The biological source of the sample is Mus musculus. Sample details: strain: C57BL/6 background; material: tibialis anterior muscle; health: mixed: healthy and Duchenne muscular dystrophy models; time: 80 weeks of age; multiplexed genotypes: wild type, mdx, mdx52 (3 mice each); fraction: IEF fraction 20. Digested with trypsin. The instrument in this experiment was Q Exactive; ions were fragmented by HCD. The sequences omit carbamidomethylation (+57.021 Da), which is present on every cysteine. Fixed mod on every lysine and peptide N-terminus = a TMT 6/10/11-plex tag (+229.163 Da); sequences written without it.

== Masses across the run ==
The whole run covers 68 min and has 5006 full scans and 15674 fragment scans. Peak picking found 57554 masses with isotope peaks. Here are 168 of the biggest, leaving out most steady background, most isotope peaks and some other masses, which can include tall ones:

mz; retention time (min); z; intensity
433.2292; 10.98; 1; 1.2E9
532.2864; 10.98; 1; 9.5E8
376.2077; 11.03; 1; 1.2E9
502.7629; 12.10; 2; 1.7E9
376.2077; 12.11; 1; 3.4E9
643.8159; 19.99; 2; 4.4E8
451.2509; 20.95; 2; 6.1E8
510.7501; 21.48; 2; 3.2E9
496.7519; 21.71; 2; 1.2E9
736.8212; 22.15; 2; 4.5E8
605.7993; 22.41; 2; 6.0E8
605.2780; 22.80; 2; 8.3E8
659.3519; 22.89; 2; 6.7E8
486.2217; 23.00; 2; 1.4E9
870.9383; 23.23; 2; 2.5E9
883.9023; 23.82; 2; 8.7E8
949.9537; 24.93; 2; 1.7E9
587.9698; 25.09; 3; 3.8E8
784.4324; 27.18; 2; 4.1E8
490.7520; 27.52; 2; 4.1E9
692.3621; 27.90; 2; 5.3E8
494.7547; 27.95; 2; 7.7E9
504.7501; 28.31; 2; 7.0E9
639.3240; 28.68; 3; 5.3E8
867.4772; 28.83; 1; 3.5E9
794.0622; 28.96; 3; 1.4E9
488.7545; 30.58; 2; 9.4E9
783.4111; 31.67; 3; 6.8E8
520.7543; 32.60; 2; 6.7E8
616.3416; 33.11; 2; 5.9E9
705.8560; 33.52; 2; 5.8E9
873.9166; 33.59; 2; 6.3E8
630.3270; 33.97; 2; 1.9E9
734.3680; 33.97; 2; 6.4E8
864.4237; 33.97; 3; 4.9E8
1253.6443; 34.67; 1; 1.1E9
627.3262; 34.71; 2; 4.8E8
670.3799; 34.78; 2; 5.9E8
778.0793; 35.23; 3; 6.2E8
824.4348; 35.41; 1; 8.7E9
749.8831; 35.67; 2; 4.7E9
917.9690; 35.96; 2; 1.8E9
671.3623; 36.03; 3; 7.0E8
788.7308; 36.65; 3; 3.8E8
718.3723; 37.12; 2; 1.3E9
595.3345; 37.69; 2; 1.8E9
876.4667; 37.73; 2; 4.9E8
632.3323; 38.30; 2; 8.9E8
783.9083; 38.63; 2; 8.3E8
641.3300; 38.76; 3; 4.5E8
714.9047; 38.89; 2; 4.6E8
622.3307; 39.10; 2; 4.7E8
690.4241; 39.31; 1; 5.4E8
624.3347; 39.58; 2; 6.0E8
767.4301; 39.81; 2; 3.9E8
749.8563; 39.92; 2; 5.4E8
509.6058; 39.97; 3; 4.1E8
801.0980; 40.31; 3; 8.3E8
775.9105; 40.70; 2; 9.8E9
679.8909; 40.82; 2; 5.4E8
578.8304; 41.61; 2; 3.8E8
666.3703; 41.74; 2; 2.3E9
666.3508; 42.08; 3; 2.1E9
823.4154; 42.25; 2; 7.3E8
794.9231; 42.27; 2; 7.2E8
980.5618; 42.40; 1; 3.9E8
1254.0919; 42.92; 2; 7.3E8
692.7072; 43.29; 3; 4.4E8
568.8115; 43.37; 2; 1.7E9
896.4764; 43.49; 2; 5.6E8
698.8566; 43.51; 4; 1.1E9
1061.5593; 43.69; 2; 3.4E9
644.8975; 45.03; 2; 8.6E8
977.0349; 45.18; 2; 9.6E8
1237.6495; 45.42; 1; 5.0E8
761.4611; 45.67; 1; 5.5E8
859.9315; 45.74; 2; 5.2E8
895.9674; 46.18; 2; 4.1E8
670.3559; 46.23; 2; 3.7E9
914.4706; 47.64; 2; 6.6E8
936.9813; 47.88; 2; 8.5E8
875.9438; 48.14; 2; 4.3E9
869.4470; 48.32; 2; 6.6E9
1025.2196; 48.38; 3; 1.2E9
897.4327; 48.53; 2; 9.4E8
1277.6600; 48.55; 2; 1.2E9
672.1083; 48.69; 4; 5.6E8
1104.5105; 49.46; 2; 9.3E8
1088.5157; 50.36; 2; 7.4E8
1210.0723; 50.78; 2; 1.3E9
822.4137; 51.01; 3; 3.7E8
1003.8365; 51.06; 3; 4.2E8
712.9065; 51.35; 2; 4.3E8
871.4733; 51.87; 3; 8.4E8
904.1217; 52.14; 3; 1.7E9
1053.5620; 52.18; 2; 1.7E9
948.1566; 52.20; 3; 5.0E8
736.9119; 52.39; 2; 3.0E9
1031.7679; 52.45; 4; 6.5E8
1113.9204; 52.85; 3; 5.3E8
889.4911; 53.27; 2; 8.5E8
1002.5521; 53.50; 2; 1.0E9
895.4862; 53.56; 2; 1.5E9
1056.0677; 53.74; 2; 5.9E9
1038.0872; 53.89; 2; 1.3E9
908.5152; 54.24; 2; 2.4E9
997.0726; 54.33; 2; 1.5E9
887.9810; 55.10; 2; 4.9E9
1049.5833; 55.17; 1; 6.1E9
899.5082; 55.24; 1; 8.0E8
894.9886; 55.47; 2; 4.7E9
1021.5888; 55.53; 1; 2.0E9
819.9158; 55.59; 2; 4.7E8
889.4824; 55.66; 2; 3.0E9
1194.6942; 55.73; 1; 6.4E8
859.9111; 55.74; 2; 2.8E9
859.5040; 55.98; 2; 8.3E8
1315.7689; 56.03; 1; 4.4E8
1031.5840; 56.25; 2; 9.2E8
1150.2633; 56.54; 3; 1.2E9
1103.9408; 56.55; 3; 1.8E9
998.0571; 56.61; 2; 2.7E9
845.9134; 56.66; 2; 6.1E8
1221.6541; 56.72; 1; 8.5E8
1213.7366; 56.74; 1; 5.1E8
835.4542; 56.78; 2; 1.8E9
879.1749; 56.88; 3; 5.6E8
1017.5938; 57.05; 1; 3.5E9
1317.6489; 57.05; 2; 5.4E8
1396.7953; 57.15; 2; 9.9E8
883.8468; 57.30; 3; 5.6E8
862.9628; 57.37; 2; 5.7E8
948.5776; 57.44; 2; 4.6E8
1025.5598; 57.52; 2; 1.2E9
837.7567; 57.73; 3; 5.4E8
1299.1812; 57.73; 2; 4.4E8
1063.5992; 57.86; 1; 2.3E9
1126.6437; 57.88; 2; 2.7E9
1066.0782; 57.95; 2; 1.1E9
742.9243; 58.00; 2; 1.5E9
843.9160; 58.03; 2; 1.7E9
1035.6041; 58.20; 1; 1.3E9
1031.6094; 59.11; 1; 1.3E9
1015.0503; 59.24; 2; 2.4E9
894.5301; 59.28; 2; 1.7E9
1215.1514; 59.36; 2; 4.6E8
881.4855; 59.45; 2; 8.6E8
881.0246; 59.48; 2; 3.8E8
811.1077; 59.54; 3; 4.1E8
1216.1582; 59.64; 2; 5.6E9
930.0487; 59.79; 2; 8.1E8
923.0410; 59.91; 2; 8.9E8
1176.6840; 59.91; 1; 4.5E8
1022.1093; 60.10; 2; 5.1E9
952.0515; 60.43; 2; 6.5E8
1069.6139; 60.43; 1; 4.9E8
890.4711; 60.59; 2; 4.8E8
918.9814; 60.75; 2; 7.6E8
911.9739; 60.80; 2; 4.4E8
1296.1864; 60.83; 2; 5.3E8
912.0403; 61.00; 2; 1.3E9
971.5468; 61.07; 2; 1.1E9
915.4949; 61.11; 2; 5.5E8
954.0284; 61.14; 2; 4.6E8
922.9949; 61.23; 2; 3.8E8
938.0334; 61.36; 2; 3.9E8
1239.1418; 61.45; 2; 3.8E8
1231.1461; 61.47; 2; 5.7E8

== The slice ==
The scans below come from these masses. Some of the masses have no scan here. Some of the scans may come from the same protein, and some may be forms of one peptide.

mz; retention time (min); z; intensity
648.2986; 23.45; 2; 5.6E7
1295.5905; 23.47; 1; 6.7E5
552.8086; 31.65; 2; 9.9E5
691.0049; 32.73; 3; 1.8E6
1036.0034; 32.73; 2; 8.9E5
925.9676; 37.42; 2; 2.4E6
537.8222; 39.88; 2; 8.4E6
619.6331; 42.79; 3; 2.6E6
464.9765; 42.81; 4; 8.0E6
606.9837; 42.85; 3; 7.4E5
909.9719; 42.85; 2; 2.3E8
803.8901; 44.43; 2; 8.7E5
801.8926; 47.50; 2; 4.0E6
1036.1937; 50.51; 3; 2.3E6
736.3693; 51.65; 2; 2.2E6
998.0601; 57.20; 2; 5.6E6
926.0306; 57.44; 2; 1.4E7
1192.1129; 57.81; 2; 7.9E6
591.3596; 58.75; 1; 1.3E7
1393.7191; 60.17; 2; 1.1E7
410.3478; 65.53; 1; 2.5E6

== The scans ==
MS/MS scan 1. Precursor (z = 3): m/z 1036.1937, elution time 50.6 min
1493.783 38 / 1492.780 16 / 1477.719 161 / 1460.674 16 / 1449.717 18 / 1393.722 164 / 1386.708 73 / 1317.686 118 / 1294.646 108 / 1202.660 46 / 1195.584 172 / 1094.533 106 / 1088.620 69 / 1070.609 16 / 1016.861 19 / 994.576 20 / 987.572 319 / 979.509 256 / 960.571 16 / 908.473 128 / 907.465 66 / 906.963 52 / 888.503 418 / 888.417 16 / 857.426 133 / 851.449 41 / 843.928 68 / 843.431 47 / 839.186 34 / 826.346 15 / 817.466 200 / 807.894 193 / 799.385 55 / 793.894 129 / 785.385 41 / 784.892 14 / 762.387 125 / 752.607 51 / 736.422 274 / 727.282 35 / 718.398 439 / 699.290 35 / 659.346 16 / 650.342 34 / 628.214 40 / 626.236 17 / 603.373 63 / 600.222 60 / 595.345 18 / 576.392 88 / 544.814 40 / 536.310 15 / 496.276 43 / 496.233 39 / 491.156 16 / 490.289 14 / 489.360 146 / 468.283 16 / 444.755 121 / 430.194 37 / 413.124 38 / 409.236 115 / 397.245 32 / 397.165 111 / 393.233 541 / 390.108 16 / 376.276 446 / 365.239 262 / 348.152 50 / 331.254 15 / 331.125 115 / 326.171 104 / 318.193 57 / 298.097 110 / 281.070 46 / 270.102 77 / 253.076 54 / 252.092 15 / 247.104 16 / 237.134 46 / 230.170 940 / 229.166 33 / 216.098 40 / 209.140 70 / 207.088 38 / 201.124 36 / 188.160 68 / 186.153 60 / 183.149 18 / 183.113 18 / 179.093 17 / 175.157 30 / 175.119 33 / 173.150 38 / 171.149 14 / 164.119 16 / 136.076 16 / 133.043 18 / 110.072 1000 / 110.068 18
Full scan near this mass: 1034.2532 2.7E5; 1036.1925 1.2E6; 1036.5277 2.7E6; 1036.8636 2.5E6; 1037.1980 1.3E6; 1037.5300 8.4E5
Proposed peptide: YPLDVAVTNDCHVVVTDAGDCSLK
Posterior probability: 99%
Also possible: n/a
Protein: E3 ubiquitin-protein ligase NHLRC1 (Nhlrc1, Q8BR37)
Fragment ions:
y1 +K	376.276
y2 +L	489.360
y3 +S	576.392
y4 +C	736.422
y5 +D	851.449
y6 +G	908.473
y7 +A	979.509
y8 +D	1094.533
y9 +T	1195.584
y10 +V	1294.646
y11 +V	1393.722
y12 +V	1492.780
b1 +Y	393.233
b2 +P	490.289
b3 +L	603.373
b4 +D	718.398
b5 +V	817.466
b6 +A	888.503
b7 +V	987.572
b8 +T	1088.620
b9 +N	1202.660
b10 +D	1317.686
b11 +C	1477.719
b12(2+) +H	807.894
b13(2+) +V	857.426
b14(2+) +V	906.963
b8-H2O	1070.609
b12-NH3(2+)	799.385
a1	365.239
a11	1449.717
VT-H2O internal	183.113
VT internal	201.124
HV-CO internal	209.140
TN internal	216.098
HV internal	237.134
CH-CO internal	270.102
CH internal	298.097
PLD internal	326.171
TND internal	331.125
NDC internal	390.108
CHV internal	397.165
DCH internal	413.124
VTND internal	430.194
TNDC internal	491.156
CHVV internal	496.233
PLDVA internal	496.276
PLDVAV internal	595.345
imm(H)	110.072
imm(C(cam))	133.043
imm(Y)	136.076
cleaved tag	230.170
b14(2+) 13C	907.465

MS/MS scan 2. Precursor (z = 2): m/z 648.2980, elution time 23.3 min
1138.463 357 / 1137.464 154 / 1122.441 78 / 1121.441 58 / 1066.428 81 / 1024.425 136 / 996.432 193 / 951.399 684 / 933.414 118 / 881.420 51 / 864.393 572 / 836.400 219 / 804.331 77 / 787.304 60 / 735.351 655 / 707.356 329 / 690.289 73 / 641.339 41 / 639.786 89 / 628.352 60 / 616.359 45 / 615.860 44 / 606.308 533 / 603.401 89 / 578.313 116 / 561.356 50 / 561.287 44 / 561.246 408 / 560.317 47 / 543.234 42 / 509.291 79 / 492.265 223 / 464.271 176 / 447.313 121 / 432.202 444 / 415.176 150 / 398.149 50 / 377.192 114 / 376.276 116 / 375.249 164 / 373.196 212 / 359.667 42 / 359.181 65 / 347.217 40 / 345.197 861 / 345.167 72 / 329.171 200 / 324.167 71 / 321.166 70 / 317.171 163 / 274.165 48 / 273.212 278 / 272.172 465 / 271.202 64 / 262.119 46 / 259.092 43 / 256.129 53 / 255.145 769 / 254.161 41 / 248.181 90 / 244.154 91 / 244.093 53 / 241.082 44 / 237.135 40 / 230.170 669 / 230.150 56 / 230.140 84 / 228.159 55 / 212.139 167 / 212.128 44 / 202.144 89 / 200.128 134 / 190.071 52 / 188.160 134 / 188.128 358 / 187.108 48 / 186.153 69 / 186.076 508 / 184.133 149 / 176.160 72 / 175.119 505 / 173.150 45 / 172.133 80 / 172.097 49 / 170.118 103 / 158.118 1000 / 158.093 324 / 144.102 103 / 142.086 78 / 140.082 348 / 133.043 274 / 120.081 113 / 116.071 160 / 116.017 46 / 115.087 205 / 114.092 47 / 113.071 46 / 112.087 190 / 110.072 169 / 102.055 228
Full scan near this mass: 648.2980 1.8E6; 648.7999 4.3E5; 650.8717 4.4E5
Proposed peptide: DFNEECPR
Posterior probability: 99%
Also possible: n/a
Protein: Scaffold protein ILK (Ilk, O55222)
Fragment ions:
y1 +R	175.119
y2 +P	272.172
y3 +C	432.202
y4 +E	561.246
y5 +E	690.289
y6 +N	804.331
y7 +F	951.399
b1 +D	345.197
b2 +F	492.265
b3 +N	606.308
b4 +E	735.351
b5 +E	864.393
b6 +C	1024.425
y1-NH3	158.093
y2-H2O	254.161
y2-NH3	255.145
y3-NH3	415.176
y4-H2O	543.234
y6-NH3	787.304
a2	464.271
a3	578.313
a4	707.356
a5	836.400
a6	996.432
precursor-NH3(2+)	639.786
EE-H2O internal	241.082
NE internal	244.093
EE internal	259.092
FN internal	262.119
imm(E)	102.055
imm(R-NH3)	112.087
imm(F)	120.081
imm(C(cam))	133.043
cleaved tag	230.170

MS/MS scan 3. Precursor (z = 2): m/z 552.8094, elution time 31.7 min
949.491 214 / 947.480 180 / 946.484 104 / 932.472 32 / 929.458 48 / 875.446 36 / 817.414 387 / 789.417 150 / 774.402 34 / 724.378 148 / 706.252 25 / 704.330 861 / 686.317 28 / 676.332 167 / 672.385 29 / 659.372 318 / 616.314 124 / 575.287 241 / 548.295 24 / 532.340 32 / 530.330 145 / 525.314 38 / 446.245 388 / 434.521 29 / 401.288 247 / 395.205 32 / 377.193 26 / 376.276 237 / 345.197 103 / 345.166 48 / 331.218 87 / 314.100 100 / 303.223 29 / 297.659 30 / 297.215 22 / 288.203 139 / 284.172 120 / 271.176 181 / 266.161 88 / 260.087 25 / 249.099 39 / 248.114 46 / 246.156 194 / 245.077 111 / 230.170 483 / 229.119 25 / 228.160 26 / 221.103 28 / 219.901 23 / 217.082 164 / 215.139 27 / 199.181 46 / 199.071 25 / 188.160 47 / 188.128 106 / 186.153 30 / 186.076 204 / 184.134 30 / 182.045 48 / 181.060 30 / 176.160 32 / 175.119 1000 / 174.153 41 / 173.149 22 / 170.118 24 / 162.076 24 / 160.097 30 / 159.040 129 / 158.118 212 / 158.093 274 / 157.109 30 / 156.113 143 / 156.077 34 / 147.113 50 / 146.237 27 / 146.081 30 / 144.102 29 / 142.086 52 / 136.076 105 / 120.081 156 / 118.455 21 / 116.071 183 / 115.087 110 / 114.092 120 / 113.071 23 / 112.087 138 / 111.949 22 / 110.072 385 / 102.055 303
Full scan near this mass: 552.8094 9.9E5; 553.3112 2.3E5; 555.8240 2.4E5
Proposed peptide: TDEELLR
Posterior probability: 98%
Also possible: n/a
Protein: Pseudouridylate synthase RPUSD2 (Rpusd2, Q149F1)
Fragment ions:
y1 +R	175.119
y2 +L	288.203
y3 +L	401.288
y4 +E	530.330
y5 +E	659.372
y6 +D	774.402
b1 +T	331.218
b2 +D	446.245
b3 +E	575.287
b4 +E	704.330
b5 +L	817.414
y1-H2O	157.109
y1-NH3	158.093
y2-NH3	271.176
b4-H2O	686.317
a1	303.223
a4	676.332
a5	789.417
DE-CO internal	217.082
DE internal	245.077
imm(E)	102.055
imm(R-NH3)	112.087
cleaved tag	230.170

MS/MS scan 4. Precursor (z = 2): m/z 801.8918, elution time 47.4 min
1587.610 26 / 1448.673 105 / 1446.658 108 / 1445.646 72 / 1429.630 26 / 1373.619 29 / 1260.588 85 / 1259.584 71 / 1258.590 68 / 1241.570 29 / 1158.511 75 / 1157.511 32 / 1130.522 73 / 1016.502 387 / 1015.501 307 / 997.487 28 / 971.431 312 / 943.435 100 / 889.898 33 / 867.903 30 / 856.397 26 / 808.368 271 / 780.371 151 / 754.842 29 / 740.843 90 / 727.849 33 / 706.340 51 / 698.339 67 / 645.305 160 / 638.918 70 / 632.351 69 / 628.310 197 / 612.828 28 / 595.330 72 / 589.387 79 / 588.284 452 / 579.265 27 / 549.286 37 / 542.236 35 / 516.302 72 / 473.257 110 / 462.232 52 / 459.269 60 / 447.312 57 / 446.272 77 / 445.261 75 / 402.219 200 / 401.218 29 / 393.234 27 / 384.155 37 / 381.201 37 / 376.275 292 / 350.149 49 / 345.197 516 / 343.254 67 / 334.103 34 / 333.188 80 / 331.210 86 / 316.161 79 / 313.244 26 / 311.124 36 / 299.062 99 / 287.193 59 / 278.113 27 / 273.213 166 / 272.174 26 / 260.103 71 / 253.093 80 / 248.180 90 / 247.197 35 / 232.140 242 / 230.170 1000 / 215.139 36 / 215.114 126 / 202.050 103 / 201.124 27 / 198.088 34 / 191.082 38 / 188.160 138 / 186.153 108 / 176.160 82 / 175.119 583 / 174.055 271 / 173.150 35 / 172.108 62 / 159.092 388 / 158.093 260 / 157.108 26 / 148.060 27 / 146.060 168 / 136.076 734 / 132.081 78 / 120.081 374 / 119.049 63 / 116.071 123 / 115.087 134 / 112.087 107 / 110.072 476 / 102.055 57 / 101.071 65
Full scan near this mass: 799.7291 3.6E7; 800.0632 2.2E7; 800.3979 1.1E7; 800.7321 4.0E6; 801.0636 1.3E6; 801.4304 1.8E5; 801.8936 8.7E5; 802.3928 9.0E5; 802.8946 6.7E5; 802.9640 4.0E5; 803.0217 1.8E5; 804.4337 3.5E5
Proposed peptide: DQDGYYWITGR
Posterior probability: 99%
Also possible: n/a
Protein: Acetyl-coenzyme A synthetase, cytoplasmic (Acss2, Q9QXG4)
Fragment ions:
y1 +R	175.119
y2 +G	232.140
y3 +T	333.188
y4 +I	446.272
y5 +W	632.351
y8 +GYY	1015.501
y9 +D	1130.522
y10 +Q	1258.590
b1 +D	345.197
b2 +Q	473.257
b3 +D	588.284
b4 +G	645.305
b5 +Y	808.368
b6 +Y	971.431
b7 +W	1157.511
y1-H2O	157.108
y1-NH3	158.093
y2-NH3	215.114
y3-NH3	316.161
y8-H2O	997.487
y10-NH3	1241.570
a2	445.261
a5	780.371
a6	943.435
IT internal	215.139
YW internal	350.149
GYY internal	384.155
WIT internal	401.218
imm(Q)	101.071
imm(R-NH3)	112.087
imm(Y)	136.076
imm(W)	159.092
cleaved tag	230.170
y8 13C	1016.502
y10 13C	1259.584
y10 13C2	1260.588

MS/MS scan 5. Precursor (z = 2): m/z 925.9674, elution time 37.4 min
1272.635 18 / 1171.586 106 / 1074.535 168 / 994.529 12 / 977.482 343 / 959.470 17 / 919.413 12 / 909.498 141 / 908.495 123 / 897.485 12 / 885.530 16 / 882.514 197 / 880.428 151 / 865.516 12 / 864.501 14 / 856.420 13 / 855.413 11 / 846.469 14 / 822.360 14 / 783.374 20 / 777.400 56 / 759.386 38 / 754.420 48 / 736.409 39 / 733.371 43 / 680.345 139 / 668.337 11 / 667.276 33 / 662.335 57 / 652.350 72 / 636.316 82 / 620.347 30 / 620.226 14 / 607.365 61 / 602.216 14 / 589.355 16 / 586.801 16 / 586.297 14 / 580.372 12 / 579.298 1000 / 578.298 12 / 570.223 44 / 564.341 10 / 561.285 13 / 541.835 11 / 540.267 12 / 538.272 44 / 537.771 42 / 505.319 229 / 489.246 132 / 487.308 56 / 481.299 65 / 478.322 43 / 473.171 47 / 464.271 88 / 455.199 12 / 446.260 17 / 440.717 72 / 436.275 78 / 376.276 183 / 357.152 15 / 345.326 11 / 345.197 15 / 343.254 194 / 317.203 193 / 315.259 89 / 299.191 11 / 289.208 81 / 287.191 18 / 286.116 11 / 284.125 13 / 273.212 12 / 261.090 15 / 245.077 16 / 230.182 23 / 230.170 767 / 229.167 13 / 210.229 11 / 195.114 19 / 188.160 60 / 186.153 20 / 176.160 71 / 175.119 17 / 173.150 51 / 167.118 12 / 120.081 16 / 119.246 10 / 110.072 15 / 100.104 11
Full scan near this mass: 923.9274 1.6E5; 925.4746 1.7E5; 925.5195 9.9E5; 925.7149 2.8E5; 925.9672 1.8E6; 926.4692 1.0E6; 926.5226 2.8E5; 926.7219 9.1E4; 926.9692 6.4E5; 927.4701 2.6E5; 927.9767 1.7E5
Proposed peptide: SFDTPPPPM[Dioxidation]DEK
Posterior probability: 90%
Also possible: n/a
Protein: Phosphoglycerate mutase 2 (Pgam2, O70250)
Fragment ions:
y1 +K	376.276
y2 +E	505.319
y3 +D	620.347
y4 +M[Dioxidation]	783.374
y5 +P	880.428
y6 +P	977.482
y6(2+)	489.246
y7 +P	1074.535
y7(2+)	537.771
y8 +P	1171.586
y8(2+)	586.297
y9 +T	1272.635
b1 +S	317.203
b2 +F	464.271
b3 +D	579.298
b4 +T	680.345
b5 +P	777.400
y2-H2O	487.308
y6-H2O	959.470
b2-H2O	446.260
b3-H2O	561.285
b4-H2O	662.335
b5-H2O	759.386
a1	289.208
a2	436.275
a4	652.350
PP-CO internal	167.118
PP internal	195.114
DE internal	245.077
PM[Dioxidation] internal	261.090
PPPM[Dioxidation] internal	455.199
PPM[Dioxidation]D internal	473.171
PPPM[Dioxidation]D internal	570.223
PPM[Dioxidation]DE internal	602.216
PPPPM[Dioxidation]D internal	667.276
imm(F)	120.081
cleaved tag	230.170
y7(2+) 13C	538.272
y8(2+) 13C	586.801

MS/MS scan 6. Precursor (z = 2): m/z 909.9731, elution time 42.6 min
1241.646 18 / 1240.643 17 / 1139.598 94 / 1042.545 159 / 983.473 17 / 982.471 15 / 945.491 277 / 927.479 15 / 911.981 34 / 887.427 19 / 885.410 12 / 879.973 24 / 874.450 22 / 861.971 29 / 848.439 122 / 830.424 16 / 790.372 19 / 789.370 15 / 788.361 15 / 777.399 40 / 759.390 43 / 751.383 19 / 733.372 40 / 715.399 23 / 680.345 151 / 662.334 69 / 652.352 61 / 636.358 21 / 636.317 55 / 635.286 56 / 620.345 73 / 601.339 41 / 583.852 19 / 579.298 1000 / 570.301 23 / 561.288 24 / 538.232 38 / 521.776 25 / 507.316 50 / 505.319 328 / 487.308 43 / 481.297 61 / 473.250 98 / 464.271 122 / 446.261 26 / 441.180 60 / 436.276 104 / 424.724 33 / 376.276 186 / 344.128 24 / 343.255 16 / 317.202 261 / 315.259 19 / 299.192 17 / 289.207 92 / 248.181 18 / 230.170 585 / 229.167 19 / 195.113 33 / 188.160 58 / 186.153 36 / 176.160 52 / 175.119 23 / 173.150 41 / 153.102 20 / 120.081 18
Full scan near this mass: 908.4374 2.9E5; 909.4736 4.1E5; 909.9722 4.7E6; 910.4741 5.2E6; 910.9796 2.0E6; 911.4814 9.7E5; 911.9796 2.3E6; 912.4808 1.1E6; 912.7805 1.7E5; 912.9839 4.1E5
Compared with scan 5, the neutral mass is about 31.99 Da lighter. Recurring here: scan 5's b1, b2, b3, b4, b5, y1, y2 and y3. Shifted by that mass, divided by the ion's charge: that scan's y4 to 751.383, y5 to 848.439, y6 to 945.491, y6(2+) to 473.250, y7 to 1042.545.
Proposed peptide: SFDTPPPPMDEK
Posterior probability: 99%
Also possible: n/a
Protein: Phosphoglycerate mutase 2 (Pgam2, O70250)
Fragment ions:
y1 +K	376.276
y2 +E	505.319
y3 +D	620.345
y4 +M	751.383
y5 +P	848.439
y6 +P	945.491
y6(2+)	473.250
y7 +P	1042.545
y7(2+)	521.776
y8 +P	1139.598
y8(2+)	570.301
y9 +T	1240.643
b1 +S	317.202
b2 +F	464.271
b3 +D	579.298
b4 +T	680.345
b5 +P	777.399
b6 +P	874.450
y2-H2O	487.308
y4-H2O	733.372
y5-H2O	830.424
y6-H2O	927.479
b2-H2O	446.261
b3-H2O	561.288
b4-H2O	662.334
b5-H2O	759.390
a1	289.207
a2	436.276
a4	652.352
PP internal	195.113
PMD internal	344.128
PPMD internal	441.180
PPPMD internal	538.232
PPPPMD internal	635.286
imm(F)	120.081
cleaved tag	230.170
y9 13C	1241.646

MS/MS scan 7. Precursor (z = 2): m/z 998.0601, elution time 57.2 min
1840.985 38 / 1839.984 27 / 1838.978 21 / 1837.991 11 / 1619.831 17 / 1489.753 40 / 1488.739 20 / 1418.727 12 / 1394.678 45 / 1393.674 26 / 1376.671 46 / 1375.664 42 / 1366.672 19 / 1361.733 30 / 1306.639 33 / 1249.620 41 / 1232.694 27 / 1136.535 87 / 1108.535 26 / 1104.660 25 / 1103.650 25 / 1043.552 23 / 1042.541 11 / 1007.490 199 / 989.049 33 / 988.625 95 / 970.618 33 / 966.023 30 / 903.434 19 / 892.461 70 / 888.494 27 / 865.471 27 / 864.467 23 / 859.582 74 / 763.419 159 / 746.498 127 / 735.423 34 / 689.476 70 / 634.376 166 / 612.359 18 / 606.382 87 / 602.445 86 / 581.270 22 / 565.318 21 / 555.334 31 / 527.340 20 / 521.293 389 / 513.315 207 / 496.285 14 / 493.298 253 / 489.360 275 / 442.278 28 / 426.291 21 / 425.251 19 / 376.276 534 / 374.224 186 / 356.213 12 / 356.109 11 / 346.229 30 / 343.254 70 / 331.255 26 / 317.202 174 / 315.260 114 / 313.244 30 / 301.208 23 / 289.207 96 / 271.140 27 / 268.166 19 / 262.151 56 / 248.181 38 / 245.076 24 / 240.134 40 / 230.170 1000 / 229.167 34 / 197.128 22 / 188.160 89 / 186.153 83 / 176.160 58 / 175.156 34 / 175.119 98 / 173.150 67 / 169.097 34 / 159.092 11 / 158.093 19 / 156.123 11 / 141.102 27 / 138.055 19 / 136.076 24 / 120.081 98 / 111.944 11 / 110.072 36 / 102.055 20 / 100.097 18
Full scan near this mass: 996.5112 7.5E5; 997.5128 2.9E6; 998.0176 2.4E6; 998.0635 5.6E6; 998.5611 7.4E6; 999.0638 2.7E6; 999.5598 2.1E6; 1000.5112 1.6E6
Proposed peptide: SGFIEEDELGSILK
Posterior probability: 99%
Also possible: n/a
Protein: Parvalbumin alpha (Pvalb, P32848)
Fragment ions:
y1 +K	376.276
y2 +L	489.360
y3 +I	602.445
y4 +S	689.476
y5 +G	746.498
y6 +L	859.582
y7 +E	988.625
y8 +D	1103.650
y9 +E	1232.694
y10 +E	1361.733
b1 +S	317.202
b2 +G	374.224
b3 +F	521.293
b4 +I	634.376
b5 +E	763.419
b6 +E	892.461
b7 +D	1007.490
b8 +E	1136.535
b9 +L	1249.620
b10 +G	1306.639
b11 +S	1393.674
b13 +IL	1619.831
y7-H2O	970.618
b2-H2O	356.213
b11-H2O	1375.664
b12-H2O	1488.739
a1	289.207
a2	346.229
a3	493.298
a4	606.382
a5	735.423
a6	864.467
a8	1108.535
precursor-H2O(2+)	989.049
ED internal	245.076
imm(E)	102.055
imm(F)	120.081
cleaved tag	230.170
y8 13C	1104.660
b11-H2O 13C	1376.671

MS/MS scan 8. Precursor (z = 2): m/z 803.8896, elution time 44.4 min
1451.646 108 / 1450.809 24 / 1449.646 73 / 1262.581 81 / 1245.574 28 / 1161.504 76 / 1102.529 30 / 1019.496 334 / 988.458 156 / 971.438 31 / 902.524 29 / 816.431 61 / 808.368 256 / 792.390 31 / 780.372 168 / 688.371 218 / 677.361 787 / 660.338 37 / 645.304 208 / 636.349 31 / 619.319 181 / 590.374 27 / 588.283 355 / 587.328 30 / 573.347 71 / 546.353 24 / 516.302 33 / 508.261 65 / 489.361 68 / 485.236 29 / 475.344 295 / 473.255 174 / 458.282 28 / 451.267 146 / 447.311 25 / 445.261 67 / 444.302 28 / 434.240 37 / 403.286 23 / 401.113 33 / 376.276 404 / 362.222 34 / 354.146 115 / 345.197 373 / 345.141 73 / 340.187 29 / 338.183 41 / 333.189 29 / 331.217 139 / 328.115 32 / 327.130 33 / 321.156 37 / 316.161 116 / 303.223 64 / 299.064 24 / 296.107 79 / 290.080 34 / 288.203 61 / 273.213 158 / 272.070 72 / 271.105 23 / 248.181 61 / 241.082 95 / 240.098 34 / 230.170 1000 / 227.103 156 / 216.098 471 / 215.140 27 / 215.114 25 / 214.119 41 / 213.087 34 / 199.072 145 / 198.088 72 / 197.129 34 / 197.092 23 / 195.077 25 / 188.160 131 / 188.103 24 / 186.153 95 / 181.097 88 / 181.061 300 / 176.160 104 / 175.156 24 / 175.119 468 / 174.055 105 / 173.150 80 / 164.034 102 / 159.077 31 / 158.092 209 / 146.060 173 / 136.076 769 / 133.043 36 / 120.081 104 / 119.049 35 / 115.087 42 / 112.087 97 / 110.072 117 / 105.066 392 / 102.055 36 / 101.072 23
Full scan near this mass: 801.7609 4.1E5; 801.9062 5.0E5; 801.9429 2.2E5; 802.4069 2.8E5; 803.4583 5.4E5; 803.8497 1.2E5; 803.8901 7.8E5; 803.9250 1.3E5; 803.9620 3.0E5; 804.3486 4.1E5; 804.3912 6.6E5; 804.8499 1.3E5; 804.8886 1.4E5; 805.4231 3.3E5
Relative to scan 4, this peptide measures about 4.00 Da heavier. Shared peaks include scan 4's b1, b2, b3, b4, b5, b6, y1 and y3. Moved by the same mass: scan 4's b7 to 1161.504, y5 to 636.349, y8 to 1019.496, y10 to 1262.581.
Proposed peptide: DQDGYYW[Trp->Kynurenin]ITGR
Posterior probability: 90%
Also possible: n/a
Protein: Acetyl-coenzyme A synthetase, cytoplasmic (Acss2, Q9QXG4)
Fragment ions:
y1 +R	175.119
y3 +TG	333.189
y5 +W[Trp->Kynurenin]I	636.349
y8 +GYY	1019.496
y10 +QD	1262.581
b1 +D	345.197
b2 +Q	473.255
b3 +D	588.283
b4 +G	645.304
b5 +Y	808.368
b6 +Y	971.438
b7 +W[Trp->Kynurenin]	1161.504
y1-NH3	158.092
y2-NH3	215.114
y3-NH3	316.161
y5-NH3	619.319
a2	445.261
a5	780.372
imm(Q)	101.072
imm(R-NH3)	112.087
imm(Y)	136.076
cleaved tag	230.170

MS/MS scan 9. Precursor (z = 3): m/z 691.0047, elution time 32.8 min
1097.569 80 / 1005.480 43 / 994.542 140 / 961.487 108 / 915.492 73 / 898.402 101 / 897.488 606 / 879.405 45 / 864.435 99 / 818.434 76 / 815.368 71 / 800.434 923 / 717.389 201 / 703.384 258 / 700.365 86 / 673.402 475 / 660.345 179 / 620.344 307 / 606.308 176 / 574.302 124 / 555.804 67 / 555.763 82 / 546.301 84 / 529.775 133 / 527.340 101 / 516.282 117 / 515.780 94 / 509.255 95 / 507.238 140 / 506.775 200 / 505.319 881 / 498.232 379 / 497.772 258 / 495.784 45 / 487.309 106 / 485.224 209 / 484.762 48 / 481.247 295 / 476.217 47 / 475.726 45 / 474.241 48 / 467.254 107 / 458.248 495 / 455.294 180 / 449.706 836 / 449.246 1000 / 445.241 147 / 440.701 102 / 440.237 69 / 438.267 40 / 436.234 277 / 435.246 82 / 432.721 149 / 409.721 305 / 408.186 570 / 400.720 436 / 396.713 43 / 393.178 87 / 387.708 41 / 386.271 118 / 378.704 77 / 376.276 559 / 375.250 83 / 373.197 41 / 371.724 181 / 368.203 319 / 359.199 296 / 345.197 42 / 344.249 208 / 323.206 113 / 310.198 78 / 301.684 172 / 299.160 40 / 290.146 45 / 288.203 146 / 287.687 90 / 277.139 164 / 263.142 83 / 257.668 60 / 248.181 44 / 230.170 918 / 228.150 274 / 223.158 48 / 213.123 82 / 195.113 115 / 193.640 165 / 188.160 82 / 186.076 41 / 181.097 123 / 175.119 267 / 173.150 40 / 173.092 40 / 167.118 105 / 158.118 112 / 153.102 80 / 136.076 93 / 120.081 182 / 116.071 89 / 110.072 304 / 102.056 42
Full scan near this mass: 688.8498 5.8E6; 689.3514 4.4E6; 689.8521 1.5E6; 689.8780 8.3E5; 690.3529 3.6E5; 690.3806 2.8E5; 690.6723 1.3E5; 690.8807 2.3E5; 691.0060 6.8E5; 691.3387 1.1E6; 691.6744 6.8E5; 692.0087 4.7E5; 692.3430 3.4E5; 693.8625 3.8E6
Compared with scan 6, the neutral mass is about 252.06 Da heavier. Recurring here: that scan's y1, y2 and y3.
Proposed peptide: RS[Phospho]FDTPPPPM[Oxidation]DEK
Posterior probability: 90%
Also possible: RS[Phospho]FDTPPPP[Oxidation]MDEK [5%]
Protein: Phosphoglycerate mutase 2 (Pgam2, O70250)
Fragment ions (best match):
y1 +K	376.276
y2 +E	505.319
y3 +D	620.344
y5 +PM[Oxidation]	864.435
y5(2+)	432.721
y6 +P	961.487
y6(2+)	481.247
y7(2+) +P	529.775
b1 +R	386.271
b1(2+)	193.640
b2(2+) +S[Phospho]	277.139
b4 +FD	815.368
b4(2+)	408.186
b6(2+) +TP	507.238
b7(2+) +P	555.763
y2-H2O	487.309
y4-CH4SO	703.384
y5-CH4SO	800.434
y5-CH4SO(2+)	400.720
y6-CH4SO	897.488
y6-CH4SO(2+)	449.246
y7-CH4SO	994.542
y7-CH4SO(2+)	497.772
b2-H3PO4	455.294
b2-H3PO4(2+)	228.150
b3-H3PO4(2+)	301.684
b4-H3PO4	717.389
b4-H3PO4(2+)	359.199
b5-H3PO4	818.434
b5-H2O	898.402
b5-H3PO4(2+)	409.721
b5-H2O(2+)	449.706
b6-H3PO4	915.492
b6-H3PO4(2+)	458.248
b6-H2O(2+)	498.232
b7-H3PO4(2+)	506.775
PP-CO internal	167.118
PP internal	195.113
imm(E)	102.056
imm(F)	120.081
cleaved tag	230.170

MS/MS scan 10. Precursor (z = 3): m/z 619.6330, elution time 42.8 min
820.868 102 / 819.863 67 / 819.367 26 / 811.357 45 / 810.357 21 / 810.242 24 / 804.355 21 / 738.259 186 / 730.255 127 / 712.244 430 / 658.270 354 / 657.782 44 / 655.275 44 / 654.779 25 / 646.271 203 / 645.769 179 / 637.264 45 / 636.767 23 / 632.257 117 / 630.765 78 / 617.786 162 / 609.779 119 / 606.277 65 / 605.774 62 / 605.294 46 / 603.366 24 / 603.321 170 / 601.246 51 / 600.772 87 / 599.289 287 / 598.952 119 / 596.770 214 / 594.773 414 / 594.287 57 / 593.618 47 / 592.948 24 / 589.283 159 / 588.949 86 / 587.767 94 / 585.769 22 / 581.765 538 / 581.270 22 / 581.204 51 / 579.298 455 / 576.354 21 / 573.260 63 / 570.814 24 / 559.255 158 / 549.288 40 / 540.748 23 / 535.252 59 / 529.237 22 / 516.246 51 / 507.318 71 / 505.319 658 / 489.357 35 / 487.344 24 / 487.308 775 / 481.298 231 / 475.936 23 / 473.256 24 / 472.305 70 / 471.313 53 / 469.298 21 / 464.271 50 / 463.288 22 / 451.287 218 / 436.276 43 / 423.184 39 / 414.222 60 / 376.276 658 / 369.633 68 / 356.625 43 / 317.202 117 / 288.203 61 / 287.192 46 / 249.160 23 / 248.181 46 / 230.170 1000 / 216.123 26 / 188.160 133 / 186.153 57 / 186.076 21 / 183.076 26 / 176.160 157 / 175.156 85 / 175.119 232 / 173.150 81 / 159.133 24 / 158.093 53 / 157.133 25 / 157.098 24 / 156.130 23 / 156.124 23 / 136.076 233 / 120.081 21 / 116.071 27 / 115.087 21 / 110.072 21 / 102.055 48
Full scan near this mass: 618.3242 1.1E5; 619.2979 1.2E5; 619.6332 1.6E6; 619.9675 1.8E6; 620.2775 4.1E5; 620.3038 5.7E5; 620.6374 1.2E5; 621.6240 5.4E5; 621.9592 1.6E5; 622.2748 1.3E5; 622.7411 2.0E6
Against scan 6, the neutral mass is about 37.95 Da heavier. Recurring here: that scan's b1, b2, b3, y1 and y2. Shifted by that mass, divided by the ion's charge: scan 6's y7(2+) to 540.748.
Proposed peptide: SFDTPPPPMDEK with a calcium ion in place of two protons (+37.947 Da) (unlocalised)
Posterior probability: 90%
Also possible: n/a
Protein: Phosphoglycerate mutase 2 (Pgam2, O70250)
Fragment ions:
y1 +K	376.276
y2 +E	505.319
y7(2+)	540.748
b1 +S	317.202
b2 +F	464.271
b3 +D	579.298
y2-H2O	487.308
a2	436.276
imm(E)	102.055
imm(F)	120.081
cleaved tag	230.170

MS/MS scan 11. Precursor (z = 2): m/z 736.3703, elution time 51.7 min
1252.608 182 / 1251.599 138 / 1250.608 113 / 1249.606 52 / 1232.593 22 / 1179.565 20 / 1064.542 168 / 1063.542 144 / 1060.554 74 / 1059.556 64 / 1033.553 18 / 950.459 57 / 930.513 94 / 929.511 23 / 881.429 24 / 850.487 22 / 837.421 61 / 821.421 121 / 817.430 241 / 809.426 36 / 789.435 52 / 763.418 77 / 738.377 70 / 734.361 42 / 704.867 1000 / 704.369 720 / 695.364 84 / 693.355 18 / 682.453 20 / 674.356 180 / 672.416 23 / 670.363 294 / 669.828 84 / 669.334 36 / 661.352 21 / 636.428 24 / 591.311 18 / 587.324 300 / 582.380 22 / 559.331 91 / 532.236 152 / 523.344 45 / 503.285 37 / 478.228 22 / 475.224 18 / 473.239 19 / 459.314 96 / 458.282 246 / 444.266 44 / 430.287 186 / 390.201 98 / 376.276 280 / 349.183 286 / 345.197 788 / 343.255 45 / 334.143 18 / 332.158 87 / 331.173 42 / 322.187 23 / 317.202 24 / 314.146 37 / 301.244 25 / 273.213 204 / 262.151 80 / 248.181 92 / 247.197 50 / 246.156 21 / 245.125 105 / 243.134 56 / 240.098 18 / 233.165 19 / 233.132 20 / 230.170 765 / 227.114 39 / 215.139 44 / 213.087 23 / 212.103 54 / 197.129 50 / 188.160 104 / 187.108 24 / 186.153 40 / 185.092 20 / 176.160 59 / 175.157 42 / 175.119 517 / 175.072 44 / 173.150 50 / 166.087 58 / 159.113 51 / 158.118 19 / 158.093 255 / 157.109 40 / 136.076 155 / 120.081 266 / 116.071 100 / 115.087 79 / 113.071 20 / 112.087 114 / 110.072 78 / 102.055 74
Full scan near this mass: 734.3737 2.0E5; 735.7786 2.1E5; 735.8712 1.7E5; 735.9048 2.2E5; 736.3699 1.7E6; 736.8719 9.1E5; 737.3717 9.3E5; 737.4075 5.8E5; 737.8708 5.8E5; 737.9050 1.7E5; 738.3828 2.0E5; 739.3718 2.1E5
Proposed peptide: DIEM[Oxidation]FLESSR
Posterior probability: 99%
Also possible: n/a
Protein: Striatin-interacting protein 1 (Strip1, Q8C079)
Fragment ions:
y1 +R	175.119
y2 +S	262.151
y3 +S	349.183
y4 +E	478.228
y5 +L	591.311
y6 +F	738.377
b1 +D	345.197
b2 +I	458.282
b3 +E	587.324
b4 +M[Oxidation]	734.361
b5 +F	881.429
y1-H2O	157.109
y1-NH3	158.093
y2-NH3	245.125
y3-H2O	331.173
y3-NH3	332.158
y7-CH4SO	821.421
y8-CH4SO	950.459
y9-CH4SO	1063.542
b4-CH4SO	670.363
b5-CH4SO	817.430
b6-CH4SO	930.513
b7-CH4SO	1059.556
a1	317.202
a2	430.287
a3	559.331
precursor-CH4SO(2+)	704.369
FLE internal	390.201
imm(E)	102.055
imm(R-NH3)	112.087
imm(F)	120.081
cleaved tag	230.170
precursor-CH4SO(2+) 13C	704.867
b7-CH4SO 13C	1060.554
y9-CH4SO 13C	1064.542

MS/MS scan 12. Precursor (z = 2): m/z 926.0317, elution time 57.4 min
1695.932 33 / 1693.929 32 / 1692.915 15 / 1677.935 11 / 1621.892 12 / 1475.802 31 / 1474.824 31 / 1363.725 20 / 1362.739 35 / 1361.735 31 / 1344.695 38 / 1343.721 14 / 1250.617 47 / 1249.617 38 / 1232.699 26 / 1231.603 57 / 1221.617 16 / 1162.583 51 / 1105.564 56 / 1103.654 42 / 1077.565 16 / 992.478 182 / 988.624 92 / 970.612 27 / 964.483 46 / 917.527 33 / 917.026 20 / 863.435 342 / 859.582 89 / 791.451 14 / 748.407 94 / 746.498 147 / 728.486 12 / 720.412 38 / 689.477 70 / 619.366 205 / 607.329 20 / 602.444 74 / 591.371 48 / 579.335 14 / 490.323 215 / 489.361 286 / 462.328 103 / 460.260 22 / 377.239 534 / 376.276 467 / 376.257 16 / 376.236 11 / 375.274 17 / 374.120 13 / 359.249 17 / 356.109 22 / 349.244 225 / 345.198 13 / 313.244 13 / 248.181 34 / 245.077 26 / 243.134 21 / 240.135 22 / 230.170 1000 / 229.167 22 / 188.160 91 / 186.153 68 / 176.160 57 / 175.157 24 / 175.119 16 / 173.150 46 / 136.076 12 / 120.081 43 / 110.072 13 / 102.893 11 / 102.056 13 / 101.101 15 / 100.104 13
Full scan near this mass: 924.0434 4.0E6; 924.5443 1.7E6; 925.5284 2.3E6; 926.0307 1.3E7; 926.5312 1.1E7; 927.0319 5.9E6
Compared with scan 7, this peptide measures about 144.06 Da lighter. Shared peaks include scan 7's y3, y4, y5, y6, y7, y8, y9 and y10. Moved by the same mass: scan 7's b3 to 377.239 (b1 here), b4 to 490.323 (b2 here), b5 to 619.366 (b3 here), b6 to 748.407 (b4 here), b7 to 863.435 (b5 here).
Proposed peptide: FIEEDELGSILK
Posterior probability: 99%
Also possible: n/a
Protein: Parvalbumin alpha (Pvalb, P32848)
Fragment ions:
y1 +K	376.276
y2 +L	489.361
y3 +I	602.444
y4 +S	689.477
y5 +G	746.498
y6 +L	859.582
y7 +E	988.624
y8 +D	1103.654
y9 +E	1232.699
y10 +E	1361.735
y11 +I	1474.824
b1 +F	377.239
b2 +I	490.323
b3 +E	619.366
b4 +E	748.407
b5 +D	863.435
b6 +E	992.478
b7 +L	1105.564
b8 +G	1162.583
b9 +S	1249.617
y1-NH3	359.249
y5-H2O	728.486
y7-H2O	970.612
y10-H2O	1343.721
b9-H2O	1231.603
b10-H2O	1344.695
a1	349.244
a2	462.328
a3	591.371
a4	720.412
a6	964.483
a7	1077.565
a9	1221.617
precursor-H2O(2+)	917.026
IE internal	243.134
ED internal	245.077
EED-H2O internal	356.109
EED internal	374.120
imm(E)	102.056
imm(F)	120.081
cleaved tag	230.170
precursor-H2O(2+) 13C	917.527
b9 13C	1250.617
y10 13C	1362.739

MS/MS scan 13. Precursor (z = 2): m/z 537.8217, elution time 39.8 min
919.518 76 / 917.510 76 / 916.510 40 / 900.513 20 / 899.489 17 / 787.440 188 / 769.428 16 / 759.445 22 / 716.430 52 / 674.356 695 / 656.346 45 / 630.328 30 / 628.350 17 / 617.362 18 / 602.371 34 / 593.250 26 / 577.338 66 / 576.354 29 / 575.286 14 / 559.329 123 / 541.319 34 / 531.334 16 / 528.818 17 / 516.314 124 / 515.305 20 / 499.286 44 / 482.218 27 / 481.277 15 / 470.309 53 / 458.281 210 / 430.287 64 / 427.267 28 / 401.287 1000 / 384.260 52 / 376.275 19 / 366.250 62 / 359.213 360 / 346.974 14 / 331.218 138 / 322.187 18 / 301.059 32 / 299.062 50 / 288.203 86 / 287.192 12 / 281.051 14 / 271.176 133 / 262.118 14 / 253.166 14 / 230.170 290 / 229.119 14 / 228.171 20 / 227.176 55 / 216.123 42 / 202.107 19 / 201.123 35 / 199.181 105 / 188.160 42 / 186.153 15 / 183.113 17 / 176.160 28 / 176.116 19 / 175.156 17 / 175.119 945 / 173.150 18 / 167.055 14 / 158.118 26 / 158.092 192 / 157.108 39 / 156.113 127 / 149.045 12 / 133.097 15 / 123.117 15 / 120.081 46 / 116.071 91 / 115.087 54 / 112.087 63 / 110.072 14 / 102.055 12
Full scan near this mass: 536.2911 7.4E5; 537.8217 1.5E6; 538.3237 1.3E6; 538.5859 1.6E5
Proposed peptide: EVTDLLR
Posterior probability: 98%
Also possible: n/a
Protein: Laminin subunit gamma-1 (Lamc1, P02468) (or a close relative)
Fragment ions:
y1 +R	175.119
y2 +L	288.203
y3 +L	401.287
y4 +D	516.314
y5 +T	617.362
y6 +V	716.430
b1 +E	359.213
b2 +V	458.281
b3 +T	559.329
b4 +D	674.356
b5 +L	787.440
y1-H2O	157.108
y1-NH3	158.092
y2-NH3	271.176
y3-NH3	384.260
y4-NH3	499.286
b3-H2O	541.319
b4-H2O	656.346
b5-H2O	769.428
a1	331.218
a2	430.287
a3	531.334
a5	759.445
precursor-H2O(2+)	528.818
VT-H2O internal	183.113
LL-CO internal	199.181
VT internal	201.123
LL internal	227.176
DL internal	229.119
imm(E)	102.055
imm(R-NH3)	112.087
cleaved tag	230.170

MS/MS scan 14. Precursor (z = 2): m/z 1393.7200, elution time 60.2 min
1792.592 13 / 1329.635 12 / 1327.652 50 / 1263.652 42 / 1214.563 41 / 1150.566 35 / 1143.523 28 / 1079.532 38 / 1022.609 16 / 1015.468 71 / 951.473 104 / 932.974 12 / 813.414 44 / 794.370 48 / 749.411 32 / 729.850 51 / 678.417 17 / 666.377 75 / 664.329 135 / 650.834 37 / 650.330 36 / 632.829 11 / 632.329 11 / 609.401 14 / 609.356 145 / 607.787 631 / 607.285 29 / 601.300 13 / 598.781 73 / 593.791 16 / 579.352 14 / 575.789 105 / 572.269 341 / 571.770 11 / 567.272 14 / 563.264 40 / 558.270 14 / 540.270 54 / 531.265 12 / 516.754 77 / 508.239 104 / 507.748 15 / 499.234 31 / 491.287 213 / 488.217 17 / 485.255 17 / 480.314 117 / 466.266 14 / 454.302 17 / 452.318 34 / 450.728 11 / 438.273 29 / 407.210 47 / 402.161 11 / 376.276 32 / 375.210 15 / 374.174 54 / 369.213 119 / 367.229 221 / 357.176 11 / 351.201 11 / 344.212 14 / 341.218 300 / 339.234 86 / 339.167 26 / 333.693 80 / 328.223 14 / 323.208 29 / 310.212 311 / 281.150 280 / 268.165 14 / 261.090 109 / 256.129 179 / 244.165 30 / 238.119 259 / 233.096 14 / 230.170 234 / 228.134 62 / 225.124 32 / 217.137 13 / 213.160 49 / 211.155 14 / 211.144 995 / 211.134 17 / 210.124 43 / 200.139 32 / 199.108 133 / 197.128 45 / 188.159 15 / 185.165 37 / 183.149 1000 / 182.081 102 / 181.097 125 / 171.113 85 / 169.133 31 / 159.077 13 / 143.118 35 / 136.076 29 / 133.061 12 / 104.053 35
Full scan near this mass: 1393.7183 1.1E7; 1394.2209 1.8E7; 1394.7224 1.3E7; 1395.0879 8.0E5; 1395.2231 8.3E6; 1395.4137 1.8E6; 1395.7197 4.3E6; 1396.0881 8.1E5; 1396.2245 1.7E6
Proposed peptide: HLEGM[Oxidation]SDQAIMELNLPTGIPIVY
Posterior probability: 99%
Also possible: n/a
Protein: Phosphoglycerate mutase 2 (Pgam2, O70250)
Fragment ions:
y1 +Y	182.081
y2 +V	281.150
y4 +PI	491.287
b1 +H	367.229
b2 +L	480.314
b3 +E	609.356
b4 +G	666.377
b5 +M[Oxidation]	813.414
b7 +SD	1015.468
b8 +Q	1143.523
b9 +A	1214.563
b10 +I	1327.652
b11(2+) +M	729.850
b12(2+) +E	794.370
b5-CH4SO	749.411
b7-CH4SO	951.473
b8-CH4SO	1079.532
b9-CH4SO	1150.566
b10-CH4SO	1263.652
a1	339.234
a2	452.318
imm(M)	104.053
imm(Y)	136.076
cleaved tag	230.170

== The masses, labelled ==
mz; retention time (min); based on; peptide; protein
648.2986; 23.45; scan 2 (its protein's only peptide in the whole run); DFNEECPR; Ilk (rests on one peptide)
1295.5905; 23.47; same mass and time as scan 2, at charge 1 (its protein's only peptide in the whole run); DFNEECPR; Ilk (rests on one peptide)
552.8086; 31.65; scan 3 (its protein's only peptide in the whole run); TDEELLR; Rpusd2 (rests on one peptide)
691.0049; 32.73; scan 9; RS[Phospho]FDTPPPPM[Oxidation]DEK (site uncertain); Pgam2
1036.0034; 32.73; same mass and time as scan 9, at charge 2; RS[Phospho]FDTPPPPM[Oxidation]DEK (site uncertain); Pgam2
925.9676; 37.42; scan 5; SFDTPPPPM[Dioxidation]DEK; Pgam2
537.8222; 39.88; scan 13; EVTDLLR; Lamc1 (or a close relative)
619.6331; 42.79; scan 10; SFDTPPPPMDEK + a calcium ion in place of two protons (+37.947 Da) (site open); Pgam2
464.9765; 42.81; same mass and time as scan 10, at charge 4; SFDTPPPPMDEK with a calcium ion in place of two protons (+37.947 Da); the site is not settled; Pgam2
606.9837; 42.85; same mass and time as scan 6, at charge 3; SFDTPPPPMDEK; Pgam2
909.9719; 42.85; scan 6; SFDTPPPPMDEK; Pgam2
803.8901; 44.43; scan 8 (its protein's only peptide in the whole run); DQDGYYW[Trp->Kynurenin]ITGR; Acss2 (rests on one peptide)
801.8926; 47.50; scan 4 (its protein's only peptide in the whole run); DQDGYYWITGR; Acss2 (rests on one peptide)
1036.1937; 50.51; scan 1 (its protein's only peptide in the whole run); YPLDVAVTNDCHVVVTDAGDCSLK; Nhlrc1 (rests on one peptide)
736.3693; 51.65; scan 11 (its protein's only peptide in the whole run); DIEM[Oxidation]FLESSR; Strip1 (rests on one peptide)
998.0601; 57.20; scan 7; SGFIEEDELGSILK; Pvalb
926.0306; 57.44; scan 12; FIEEDELGSILK; Pvalb
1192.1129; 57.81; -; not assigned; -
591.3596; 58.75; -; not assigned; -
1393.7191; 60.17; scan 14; HLEGM[Oxidation]SDQAIMELNLPTGIPIVY; Pgam2
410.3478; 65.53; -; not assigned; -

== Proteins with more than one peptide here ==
- Scans 5, 6, 9, 10 and 14: 3 peptides of Phosphoglycerate mutase 2 (Pgam2, O70250). These scans cover residues 117-129 and 196-218 of its 253 residues.
- Scans 7 and 12: 2 peptides of Parvalbumin alpha (Pvalb, P32848). These scans cover residues 56-69 of its 110 residues.